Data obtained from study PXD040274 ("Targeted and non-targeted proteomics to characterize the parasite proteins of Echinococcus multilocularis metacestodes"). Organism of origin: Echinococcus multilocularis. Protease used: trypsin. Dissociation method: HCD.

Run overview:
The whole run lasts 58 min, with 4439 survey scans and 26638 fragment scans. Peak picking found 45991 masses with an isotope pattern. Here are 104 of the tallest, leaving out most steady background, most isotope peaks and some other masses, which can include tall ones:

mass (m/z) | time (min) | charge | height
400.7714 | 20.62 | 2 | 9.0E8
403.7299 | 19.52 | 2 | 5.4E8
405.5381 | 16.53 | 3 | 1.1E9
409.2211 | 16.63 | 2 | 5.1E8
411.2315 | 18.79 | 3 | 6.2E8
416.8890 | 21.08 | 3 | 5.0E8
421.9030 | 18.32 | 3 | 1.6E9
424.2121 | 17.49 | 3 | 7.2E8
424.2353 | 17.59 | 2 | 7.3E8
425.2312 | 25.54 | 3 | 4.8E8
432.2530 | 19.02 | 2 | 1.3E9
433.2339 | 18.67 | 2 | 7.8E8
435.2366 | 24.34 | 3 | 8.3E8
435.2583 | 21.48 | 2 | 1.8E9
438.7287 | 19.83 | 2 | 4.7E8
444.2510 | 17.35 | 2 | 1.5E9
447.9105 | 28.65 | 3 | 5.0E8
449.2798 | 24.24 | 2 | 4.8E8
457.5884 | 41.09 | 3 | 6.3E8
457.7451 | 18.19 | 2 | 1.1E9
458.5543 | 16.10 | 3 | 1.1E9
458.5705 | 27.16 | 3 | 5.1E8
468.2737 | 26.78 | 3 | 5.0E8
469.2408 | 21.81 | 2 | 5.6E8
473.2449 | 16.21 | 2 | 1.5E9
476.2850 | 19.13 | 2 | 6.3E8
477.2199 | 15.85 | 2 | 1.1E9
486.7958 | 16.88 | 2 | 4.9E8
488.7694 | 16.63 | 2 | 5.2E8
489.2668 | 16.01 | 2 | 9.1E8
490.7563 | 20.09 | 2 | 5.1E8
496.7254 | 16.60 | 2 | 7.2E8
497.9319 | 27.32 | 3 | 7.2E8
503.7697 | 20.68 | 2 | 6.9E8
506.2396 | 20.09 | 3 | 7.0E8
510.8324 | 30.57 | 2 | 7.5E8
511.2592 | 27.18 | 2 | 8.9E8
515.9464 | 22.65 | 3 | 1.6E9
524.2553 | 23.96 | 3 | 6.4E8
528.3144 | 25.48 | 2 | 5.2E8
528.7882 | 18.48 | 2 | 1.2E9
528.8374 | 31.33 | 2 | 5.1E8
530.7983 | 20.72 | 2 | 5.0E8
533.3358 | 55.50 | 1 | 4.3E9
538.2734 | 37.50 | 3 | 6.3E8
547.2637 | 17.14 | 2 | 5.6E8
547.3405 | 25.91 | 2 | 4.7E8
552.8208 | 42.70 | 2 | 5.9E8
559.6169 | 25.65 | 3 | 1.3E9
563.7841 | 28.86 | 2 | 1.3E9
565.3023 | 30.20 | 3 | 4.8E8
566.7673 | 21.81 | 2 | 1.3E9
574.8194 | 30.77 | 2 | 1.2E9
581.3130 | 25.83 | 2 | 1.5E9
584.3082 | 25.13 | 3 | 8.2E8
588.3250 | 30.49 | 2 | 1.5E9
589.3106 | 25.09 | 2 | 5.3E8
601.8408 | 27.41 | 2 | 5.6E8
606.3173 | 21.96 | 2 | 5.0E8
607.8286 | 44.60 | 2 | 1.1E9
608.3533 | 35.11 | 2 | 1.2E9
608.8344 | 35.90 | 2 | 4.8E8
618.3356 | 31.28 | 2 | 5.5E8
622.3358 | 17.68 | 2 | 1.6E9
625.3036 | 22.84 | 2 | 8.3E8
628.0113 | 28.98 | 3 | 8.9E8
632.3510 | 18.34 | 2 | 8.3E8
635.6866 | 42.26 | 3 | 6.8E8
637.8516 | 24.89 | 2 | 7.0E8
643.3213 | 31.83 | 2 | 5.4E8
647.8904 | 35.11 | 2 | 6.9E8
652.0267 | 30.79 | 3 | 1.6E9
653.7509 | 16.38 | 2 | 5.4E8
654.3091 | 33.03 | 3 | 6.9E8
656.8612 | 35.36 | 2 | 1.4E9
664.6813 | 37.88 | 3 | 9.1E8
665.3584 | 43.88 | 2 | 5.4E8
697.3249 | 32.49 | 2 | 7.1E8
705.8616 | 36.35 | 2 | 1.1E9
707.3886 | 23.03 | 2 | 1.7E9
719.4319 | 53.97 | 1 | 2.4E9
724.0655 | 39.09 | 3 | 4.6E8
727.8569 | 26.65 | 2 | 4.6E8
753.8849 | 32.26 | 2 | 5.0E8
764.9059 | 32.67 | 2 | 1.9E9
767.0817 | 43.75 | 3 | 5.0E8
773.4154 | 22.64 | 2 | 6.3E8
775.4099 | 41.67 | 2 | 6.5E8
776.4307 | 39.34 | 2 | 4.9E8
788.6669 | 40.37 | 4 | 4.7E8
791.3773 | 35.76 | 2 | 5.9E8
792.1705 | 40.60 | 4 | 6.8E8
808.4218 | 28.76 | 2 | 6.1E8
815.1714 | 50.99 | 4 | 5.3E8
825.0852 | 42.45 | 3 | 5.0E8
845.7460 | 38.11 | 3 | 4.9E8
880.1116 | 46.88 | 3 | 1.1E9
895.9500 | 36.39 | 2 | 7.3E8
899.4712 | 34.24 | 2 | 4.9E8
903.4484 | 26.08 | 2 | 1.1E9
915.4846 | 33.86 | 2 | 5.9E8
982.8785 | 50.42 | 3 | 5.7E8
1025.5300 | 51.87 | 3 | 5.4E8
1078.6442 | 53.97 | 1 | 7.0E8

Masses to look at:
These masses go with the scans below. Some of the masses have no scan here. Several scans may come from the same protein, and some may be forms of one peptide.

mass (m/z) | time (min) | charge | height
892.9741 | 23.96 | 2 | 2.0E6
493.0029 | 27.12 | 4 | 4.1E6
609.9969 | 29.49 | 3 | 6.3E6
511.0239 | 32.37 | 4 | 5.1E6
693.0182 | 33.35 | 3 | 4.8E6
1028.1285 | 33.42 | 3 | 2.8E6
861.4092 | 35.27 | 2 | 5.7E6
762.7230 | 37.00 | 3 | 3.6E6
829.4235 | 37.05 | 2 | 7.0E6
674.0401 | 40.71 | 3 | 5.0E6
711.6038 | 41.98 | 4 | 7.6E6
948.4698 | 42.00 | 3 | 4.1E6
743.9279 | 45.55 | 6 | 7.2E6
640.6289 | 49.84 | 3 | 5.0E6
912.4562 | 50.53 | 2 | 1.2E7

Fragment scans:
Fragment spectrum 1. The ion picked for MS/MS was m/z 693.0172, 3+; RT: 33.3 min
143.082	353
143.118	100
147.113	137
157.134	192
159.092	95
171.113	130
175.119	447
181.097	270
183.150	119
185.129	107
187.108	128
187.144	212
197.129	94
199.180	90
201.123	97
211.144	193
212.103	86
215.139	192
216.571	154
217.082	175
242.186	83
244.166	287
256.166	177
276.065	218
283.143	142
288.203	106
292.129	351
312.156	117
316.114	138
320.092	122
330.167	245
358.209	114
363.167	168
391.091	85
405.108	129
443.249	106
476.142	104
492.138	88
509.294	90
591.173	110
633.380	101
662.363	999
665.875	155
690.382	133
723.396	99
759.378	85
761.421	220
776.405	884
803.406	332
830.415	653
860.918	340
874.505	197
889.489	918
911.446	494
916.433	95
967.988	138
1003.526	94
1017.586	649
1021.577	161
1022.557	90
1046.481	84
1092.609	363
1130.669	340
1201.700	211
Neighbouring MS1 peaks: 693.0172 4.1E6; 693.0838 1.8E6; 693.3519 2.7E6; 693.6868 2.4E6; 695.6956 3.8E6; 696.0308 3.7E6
Ion assignments:
175.119: y1
288.203: y2
662.363: y5
776.405: y6
889.489: y7
1017.586: y8
509.294: y8(2+)
1130.669: y9
1201.700: y10
665.875: y11(2+)
723.396: y12(2+)
803.406: y13(2+)
860.918: y14(2+)
911.446: y15(2+)
967.988: y16(2+)
143.082: b2
256.166: b3
759.378: y6-17
157.134: internal AL-28
185.129: internal AL
187.144: internal LT-28
197.129: internal LT-18
212.103: internal NP
215.139: internal LT
217.082: internal TD
242.186: internal LK
276.065: internal DC(cam)
312.156: internal LTD-18
316.114: internal DEA
330.167: internal LTD
391.091: internal DC(cam)D
405.108: internal C(cam)DE
476.142: internal C(cam)DEA
492.138: internal TDC(cam)D
Putative IDs:
1. AALTDC(cam)DEALKLNPNYLR | firm
Protein: Tetratricopeptide repeat protein 1 (EmuJ_001097000, A0A068YF73)

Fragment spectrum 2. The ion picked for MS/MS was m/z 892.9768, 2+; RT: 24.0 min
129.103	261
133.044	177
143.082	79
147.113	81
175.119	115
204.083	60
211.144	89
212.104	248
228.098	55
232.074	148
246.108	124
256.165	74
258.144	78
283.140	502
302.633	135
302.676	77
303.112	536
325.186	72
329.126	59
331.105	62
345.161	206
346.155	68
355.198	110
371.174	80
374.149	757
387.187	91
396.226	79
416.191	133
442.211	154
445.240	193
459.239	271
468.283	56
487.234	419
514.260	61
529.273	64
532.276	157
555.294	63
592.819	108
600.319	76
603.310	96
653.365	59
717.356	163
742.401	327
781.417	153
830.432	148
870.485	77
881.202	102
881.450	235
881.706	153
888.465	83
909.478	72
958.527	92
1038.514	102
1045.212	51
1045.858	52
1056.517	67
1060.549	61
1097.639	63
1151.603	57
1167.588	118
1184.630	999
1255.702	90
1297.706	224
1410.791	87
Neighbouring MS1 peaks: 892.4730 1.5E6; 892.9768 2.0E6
Ion assignments:
147.113: y1
532.276: y4
603.310: y5
717.356: y6
830.432: y7
958.527: y8
1184.630: y10
592.819: y10(2+)
1297.706: y11
1410.791: y12
143.082: b2
303.112: b3
374.149: b4
487.234: b5
600.319: b6
129.103: y1-18
258.144: y2-18
387.187: y3-17
514.260: y4-18
1167.588: y10-17
346.155: a4
459.239: a5
204.083: internal AC(cam)-28
211.144: internal LP
232.074: internal AC(cam)
345.161: internal C(cam)AI
355.198: internal PEK
468.283: internal LPEK
653.365: internal PEKINA
133.044: imm. C(cam)
Putative IDs:
1. AAC(cam)AILPEKINAQQEK with an M+1 precursor | firm
Protein: Tetratricopeptide repeat protein 1 (EmuJ_001097000, A0A068YF73)

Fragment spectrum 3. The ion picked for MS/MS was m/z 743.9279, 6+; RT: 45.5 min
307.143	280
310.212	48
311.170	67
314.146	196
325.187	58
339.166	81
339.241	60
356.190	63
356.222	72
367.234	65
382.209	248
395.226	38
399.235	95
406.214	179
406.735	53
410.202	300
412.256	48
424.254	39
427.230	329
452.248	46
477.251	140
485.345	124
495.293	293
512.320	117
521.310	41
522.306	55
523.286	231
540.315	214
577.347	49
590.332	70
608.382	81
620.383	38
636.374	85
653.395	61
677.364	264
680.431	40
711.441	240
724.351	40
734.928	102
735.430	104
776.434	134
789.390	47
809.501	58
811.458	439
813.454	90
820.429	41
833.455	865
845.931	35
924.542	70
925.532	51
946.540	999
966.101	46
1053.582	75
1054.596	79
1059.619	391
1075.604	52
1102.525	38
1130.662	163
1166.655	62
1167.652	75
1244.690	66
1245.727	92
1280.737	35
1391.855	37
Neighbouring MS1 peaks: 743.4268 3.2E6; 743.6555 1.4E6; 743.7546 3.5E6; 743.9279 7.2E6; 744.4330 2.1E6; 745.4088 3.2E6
Ion assignments: none
Putative IDs: unassigned
Several fragments fit a peptide of similar m/z: LGANAILGVSLAVC(cam)K (2+), giving y2 307.143, y3 406.214, b5 427.230, y4 477.251, b6 540.315, y5 590.332, b7 653.395, y6 677.364, y7 776.434, y8 833.455, y9 946.540, y10 1059.619, y11 1130.662

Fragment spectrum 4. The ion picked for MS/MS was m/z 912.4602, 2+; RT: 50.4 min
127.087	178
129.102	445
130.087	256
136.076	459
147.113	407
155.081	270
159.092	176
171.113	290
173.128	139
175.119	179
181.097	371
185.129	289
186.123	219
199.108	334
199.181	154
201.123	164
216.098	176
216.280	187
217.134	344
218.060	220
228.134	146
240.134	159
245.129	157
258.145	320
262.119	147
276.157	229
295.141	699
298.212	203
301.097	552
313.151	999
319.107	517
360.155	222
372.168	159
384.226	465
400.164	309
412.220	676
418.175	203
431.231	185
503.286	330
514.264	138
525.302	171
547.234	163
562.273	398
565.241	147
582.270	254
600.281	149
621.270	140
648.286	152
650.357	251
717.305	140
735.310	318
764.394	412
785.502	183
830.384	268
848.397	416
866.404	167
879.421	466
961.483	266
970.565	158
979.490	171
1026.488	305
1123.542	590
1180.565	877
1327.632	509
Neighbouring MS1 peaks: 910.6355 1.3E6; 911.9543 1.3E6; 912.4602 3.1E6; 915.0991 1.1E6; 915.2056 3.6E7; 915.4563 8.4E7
Ion assignments: none
Putative IDs: not identified

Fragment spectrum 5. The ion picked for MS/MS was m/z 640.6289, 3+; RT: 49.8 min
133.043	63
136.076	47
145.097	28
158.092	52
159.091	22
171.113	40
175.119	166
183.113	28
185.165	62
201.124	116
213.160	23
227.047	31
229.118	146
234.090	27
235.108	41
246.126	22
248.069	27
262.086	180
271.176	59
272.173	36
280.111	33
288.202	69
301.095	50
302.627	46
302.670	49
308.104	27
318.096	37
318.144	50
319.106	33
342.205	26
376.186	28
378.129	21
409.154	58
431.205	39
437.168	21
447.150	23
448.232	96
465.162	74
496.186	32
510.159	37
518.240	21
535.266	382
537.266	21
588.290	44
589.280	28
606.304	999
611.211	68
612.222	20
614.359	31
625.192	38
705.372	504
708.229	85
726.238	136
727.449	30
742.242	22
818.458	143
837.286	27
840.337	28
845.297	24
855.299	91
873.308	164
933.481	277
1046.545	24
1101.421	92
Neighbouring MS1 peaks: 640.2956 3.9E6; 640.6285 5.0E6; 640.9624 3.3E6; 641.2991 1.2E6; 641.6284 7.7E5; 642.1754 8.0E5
Ion assignments: none
Putative IDs: no peptide assigned

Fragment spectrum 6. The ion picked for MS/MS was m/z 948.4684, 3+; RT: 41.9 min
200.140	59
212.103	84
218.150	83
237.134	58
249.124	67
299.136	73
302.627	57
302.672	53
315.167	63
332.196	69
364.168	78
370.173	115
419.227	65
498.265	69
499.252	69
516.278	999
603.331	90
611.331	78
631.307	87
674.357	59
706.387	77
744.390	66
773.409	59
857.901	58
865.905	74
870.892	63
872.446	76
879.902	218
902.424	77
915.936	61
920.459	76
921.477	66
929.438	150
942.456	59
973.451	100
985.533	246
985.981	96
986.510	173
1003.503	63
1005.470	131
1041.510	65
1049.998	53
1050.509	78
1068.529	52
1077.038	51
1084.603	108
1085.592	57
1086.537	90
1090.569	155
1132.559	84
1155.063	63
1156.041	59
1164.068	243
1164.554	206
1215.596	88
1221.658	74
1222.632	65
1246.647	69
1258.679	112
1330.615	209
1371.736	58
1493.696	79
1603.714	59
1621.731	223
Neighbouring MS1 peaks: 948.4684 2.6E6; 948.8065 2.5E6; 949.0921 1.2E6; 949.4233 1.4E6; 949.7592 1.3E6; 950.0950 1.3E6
Ion assignments:
218.150: y2
332.196: y3
419.227: y4
516.278: y5
631.307: y6
744.390: y7
872.446: y8
985.533: y9
1084.603: y10
1221.658: y11
611.331: y11(2+)
902.424: b8
973.451: b9
1086.537: b10
1215.596: b11
1330.615: b12
1493.696: b13
1621.731: b14
879.902: b15(2+)
929.438: b16(2+)
985.981: b17(2+)
1049.998: b18(2+)
1164.068: b20(2+)
200.140: y2-18
315.167: y3-17
498.265: y5-18
499.252: y5-17
1077.038: y19-18(2+)
1068.529: b10-18
1603.714: b14-18
870.892: b15-18(2+)
1041.510: b18-17(2+)
1155.063: b20-18(2+)
942.456: parent-17(3+)
237.134: internal HV
299.136: internal PSN
370.173: internal PSNA
Putative IDs:
1. ESADRLTEALEDYQHVLQLDPSNAK with an M+1 precursor | firm
Protein: Tetratricopeptide repeat protein 1 (EmuJ_001097000, A0A068YF73)

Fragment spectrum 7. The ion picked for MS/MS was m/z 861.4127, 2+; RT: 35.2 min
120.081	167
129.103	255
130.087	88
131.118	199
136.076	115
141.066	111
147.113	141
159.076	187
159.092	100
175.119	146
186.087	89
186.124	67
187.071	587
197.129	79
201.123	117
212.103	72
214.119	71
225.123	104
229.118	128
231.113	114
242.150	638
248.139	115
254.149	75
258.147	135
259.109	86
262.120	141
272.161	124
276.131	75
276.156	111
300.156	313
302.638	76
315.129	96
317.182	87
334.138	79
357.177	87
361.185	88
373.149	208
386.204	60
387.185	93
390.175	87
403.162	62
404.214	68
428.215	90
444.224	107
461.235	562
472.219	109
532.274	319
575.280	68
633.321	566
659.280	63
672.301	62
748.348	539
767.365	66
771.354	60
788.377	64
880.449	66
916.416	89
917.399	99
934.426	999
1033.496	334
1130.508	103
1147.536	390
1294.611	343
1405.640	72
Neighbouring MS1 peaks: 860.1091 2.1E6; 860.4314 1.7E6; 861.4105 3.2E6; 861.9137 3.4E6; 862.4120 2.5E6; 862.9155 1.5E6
Ion assignments:
147.113: y1
276.156: y2
404.214: y3
461.235: y4
532.274: y5
633.321: y6
748.348: y7
934.426: y8
1033.496: y9
1147.536: y10
1294.611: y11
187.071: b2
300.156: b3
428.215: b4
575.280: b5
129.103: y1-18
130.087: y1-17
258.147: y2-18
386.204: y3-18
387.185: y3-17
916.416: y8-18
917.399: y8-17
1130.508: y10-17
1405.640: y12-17
672.301: b6-17
159.076: a2
272.161: a3
186.087: internal GQ
186.124: internal NV-28
214.119: internal NV
242.150: internal IQ
262.120: internal FN
315.129: internal GQE
361.185: internal FNV
390.175: internal QFN
403.162: internal WDT
120.081: imm. F
159.092: imm. W
Putative IDs:
1. GEIQFNVWDTAGQEK | firm
Protein: GTP-binding nuclear protein (EmuJ_000127100, A0A087VZ78)

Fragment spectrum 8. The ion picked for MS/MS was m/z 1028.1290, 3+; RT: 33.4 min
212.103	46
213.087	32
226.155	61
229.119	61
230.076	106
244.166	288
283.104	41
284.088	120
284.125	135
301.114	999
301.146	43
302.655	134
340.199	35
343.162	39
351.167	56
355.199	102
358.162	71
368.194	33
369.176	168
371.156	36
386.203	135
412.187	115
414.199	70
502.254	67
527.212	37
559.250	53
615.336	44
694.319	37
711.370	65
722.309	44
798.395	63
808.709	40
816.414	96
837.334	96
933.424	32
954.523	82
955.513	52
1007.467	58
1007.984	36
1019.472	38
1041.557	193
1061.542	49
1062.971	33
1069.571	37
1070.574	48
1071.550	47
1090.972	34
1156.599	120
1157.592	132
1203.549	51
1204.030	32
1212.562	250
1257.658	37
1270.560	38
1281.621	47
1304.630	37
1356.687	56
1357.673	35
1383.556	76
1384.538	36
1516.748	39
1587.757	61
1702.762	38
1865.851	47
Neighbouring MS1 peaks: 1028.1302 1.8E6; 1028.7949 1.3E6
Ion assignments:
244.166: y2
502.254: y4
615.336: y5
954.523: y8
1041.557: y9
1156.599: y10
1356.687: y12
1516.748: y13
1587.757: y14
1702.762: y15
1865.851: y16
933.424: y16(2+)
1212.562: y21(2+)
301.114: b3
414.199: b4
226.155: y2-18
355.199: y3-18
1203.549: y21-18(2+)
1204.030: y21-17(2+)
283.104: b3-18
284.088: b3-17
386.203: a4
212.103: internal PN
213.087: internal DP
229.119: internal DI
230.076: internal ND
284.125: internal PGE
340.199: internal PNK
343.162: internal NDI
358.162: internal DIE
559.250: internal PGEQF
711.370: internal PNKIEE
722.309: internal PGEQFY
Putative IDs:
1. ANDIEDPGEQFYDAC(cam)SLDSPNKIEEPK with an M+1 precursor | firm
Protein: Tetratricopeptide repeat protein 1 (EmuJ_001097000, A0A068YF73)

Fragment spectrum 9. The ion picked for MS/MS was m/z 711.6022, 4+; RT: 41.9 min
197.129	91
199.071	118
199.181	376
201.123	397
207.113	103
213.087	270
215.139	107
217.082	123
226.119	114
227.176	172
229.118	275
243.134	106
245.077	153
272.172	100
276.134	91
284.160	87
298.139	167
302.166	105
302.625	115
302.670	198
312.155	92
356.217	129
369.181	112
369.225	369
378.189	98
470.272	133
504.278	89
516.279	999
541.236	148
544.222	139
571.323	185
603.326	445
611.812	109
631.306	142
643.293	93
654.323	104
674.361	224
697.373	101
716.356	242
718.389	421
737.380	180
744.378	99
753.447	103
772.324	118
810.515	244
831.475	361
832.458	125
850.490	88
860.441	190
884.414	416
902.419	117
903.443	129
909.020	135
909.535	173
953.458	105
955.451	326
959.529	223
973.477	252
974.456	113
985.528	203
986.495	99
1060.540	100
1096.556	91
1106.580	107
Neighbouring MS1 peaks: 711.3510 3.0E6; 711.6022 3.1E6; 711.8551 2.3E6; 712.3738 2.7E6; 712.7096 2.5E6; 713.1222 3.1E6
Ion assignments:
516.279: y5
631.306: y6
744.378: y7
985.528: y9
217.082: b2
902.419: b8
201.123: y2-17
199.071: b2-18
541.236: b5-18
654.323: b6-18
378.189: b7-18(2+)
884.414: b8-18
955.451: b9-18
Putative IDs:
1. ESADRLTEALEDYQHVLQLDPSNAK with an M+1 precursor | good
Protein: Tetratricopeptide repeat protein 1 (EmuJ_001097000, A0A068YF73)

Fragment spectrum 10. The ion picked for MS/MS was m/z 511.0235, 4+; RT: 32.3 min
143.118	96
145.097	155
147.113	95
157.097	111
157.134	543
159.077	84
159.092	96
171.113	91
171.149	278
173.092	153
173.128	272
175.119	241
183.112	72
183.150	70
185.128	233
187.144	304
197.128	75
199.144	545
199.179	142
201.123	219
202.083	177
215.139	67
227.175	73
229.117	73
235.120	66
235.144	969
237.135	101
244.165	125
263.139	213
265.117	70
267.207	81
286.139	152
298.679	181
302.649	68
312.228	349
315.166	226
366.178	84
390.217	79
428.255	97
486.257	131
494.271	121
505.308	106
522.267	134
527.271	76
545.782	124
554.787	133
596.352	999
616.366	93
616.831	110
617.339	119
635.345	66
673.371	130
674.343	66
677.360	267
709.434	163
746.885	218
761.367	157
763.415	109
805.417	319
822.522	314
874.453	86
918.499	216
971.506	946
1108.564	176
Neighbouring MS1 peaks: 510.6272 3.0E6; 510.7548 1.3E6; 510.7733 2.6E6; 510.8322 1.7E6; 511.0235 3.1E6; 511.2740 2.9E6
Ion assignments:
175.119: y1
527.271: y4
674.343: y5
761.367: y6
874.453: y7
971.506: y8
486.257: y8(2+)
1108.564: y9
554.787: y9(2+)
746.885: y13(2+)
263.139: b2
545.782: y9-18(2+)
235.144: a2
286.139: internal GVE
366.178: internal EVH
Putative IDs:
1. YVATLGVEVHPLSFHTNR with an M+1 precursor | firm
Protein: GTP-binding nuclear protein (EmuJ_000127100, A0A087VZ78)

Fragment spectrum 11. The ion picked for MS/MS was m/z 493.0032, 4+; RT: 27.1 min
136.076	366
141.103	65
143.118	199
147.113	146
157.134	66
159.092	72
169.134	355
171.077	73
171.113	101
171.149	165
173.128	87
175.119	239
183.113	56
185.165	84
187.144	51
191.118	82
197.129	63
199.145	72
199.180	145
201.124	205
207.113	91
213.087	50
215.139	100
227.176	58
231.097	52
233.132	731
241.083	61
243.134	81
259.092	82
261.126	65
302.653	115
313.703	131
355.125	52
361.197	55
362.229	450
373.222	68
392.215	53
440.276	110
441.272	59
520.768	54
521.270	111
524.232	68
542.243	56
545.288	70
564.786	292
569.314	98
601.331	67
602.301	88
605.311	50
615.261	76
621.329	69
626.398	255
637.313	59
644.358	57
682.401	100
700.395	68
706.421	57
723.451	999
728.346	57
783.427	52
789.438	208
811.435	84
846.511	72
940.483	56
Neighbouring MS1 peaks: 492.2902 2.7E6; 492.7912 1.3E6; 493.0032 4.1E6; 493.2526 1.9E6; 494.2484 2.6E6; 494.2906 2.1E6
Ion assignments:
147.113: y1
440.276: y3
569.314: y4
682.401: y5
811.435: y6
940.483: y7
521.270: y8(2+)
564.786: y9(2+)
621.329: y10(2+)
243.134: b2
615.261: b5
728.346: b6
215.139: a2
Putative IDs:
1. LEEENLLSTEELEHRK | firm
Protein: Tetratricopeptide repeat protein 1 (EmuJ_001097000, A0A068YF73)

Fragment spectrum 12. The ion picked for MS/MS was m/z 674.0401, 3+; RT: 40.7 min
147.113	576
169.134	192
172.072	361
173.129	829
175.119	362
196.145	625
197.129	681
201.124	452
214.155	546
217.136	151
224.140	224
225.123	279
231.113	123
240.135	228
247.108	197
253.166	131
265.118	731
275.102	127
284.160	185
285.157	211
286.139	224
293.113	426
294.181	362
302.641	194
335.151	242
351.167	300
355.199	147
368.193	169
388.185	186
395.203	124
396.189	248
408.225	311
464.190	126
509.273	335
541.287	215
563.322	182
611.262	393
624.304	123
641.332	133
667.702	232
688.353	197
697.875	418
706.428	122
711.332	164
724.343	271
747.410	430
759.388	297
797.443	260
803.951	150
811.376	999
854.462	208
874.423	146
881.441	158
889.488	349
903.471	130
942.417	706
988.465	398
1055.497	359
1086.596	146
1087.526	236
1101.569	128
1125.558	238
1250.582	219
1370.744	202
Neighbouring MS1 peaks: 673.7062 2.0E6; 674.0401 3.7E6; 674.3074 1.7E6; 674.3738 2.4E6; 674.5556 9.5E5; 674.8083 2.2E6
Ion assignments:
147.113: y1
294.181: y2
408.225: y3
624.304: y5
711.332: y6
881.441: y8
1125.558: y10
641.332: y11(2+)
697.875: y12(2+)
747.410: y13(2+)
803.951: y14(2+)
889.488: y16(2+)
224.140: b2-18
225.123: b2-17
395.203: b4-18
396.189: b4-17
509.273: b5-17
797.443: b15-18(2+)
854.462: b16-18(2+)
214.155: a2
667.702: parent-18(3+)
285.157: internal LGN
Putative IDs:
1. QLGNLVLRPFGLSTDNFK with an M+1 precursor | firm
Protein: Tetratricopeptide repeat protein 1 (EmuJ_001097000, A0A068YF73)

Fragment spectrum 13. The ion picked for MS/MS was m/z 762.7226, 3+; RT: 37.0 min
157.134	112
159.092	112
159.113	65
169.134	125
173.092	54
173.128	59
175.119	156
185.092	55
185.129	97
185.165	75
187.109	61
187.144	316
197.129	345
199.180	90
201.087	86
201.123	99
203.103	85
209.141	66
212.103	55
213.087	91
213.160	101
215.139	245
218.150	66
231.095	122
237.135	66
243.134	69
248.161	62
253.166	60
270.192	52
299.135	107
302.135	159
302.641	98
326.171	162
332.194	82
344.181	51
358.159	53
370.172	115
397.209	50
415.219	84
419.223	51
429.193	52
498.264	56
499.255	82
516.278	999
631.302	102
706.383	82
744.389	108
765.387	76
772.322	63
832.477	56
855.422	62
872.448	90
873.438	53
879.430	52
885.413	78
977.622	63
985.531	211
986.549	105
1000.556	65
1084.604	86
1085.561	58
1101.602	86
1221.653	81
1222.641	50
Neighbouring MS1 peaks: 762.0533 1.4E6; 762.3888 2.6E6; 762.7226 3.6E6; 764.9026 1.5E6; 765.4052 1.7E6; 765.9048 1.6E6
Ion assignments:
218.150: y2
332.194: y3
419.223: y4
516.278: y5
631.302: y6
744.389: y7
872.448: y8
985.531: y9
1084.604: y10
1221.653: y11
215.139: b2
344.181: b3
415.219: b4
201.123: y2-17
498.264: y5-18
499.255: y5-17
855.422: y8-17
197.129: b2-18
326.171: b3-18
397.209: b4-18
187.144: a2
157.134: internal AL-28
173.092: internal EA-28
185.092: internal PS
185.129: internal AL
185.165: internal VL-28
201.087: internal EA
203.103: internal TE-28
209.141: internal HV-28
213.087: internal DP
213.160: internal VL
231.095: internal TE
237.135: internal HV
243.134: internal LE
299.135: internal PSN
302.135: internal TEA
358.159: internal LED
370.172: internal PSNA
Putative IDs:
1. LTEALEDYQHVLQLDPSNAK with an M+2 precursor | firm
Protein: Tetratricopeptide repeat protein 1 (EmuJ_001097000, A0A068YF73)

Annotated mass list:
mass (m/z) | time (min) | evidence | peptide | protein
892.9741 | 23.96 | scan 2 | AAC(cam)AILPEKINAQQEK with an M+1 precursor | Tetratricopeptide repeat protein 1 (A0A068YF73)
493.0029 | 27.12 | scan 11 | LEEENLLSTEELEHRK | Tetratricopeptide repeat protein 1 (A0A068YF73)
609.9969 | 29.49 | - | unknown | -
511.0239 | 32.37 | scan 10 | YVATLGVEVHPLSFHTNR with an M+1 precursor | GTP-binding nuclear protein (A0A087VZ78)
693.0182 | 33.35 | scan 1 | AALTDC(cam)DEALKLNPNYLR | Tetratricopeptide repeat protein 1 (A0A068YF73)
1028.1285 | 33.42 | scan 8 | ANDIEDPGEQFYDAC(cam)SLDSPNKIEEPK with an M+1 precursor | Tetratricopeptide repeat protein 1 (A0A068YF73)
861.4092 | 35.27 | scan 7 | GEIQFNVWDTAGQEK | GTP-binding nuclear protein (A0A087VZ78)
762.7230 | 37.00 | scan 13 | LTEALEDYQHVLQLDPSNAK with an M+2 precursor | Tetratricopeptide repeat protein 1 (A0A068YF73)
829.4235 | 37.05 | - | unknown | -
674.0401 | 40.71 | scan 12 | QLGNLVLRPFGLSTDNFK with an M+1 precursor | Tetratricopeptide repeat protein 1 (A0A068YF73)
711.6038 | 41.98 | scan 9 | ESADRLTEALEDYQHVLQLDPSNAK with an M+1 precursor | Tetratricopeptide repeat protein 1 (A0A068YF73)
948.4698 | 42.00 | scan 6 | ESADRLTEALEDYQHVLQLDPSNAK with an M+1 precursor | Tetratricopeptide repeat protein 1 (A0A068YF73)
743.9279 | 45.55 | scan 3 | unknown | -
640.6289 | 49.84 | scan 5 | unknown | -
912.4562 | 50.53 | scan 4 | unknown | -

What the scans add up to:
- Scans 1, 2, 6, 8, 9, 11, 12 and 13: 7 peptides of Tetratricopeptide repeat protein 1 (EmuJ_001097000, A0A068YF73). These scans cover residues 21-47, 75-90, 150-167, 177-201, 204-219 and 230-247 of its 265 residues.
- Scans 7 and 10: 2 peptides of GTP-binding nuclear protein (EmuJ_000127100, A0A087VZ78). These scans cover residues 37-69 of its 215 residues.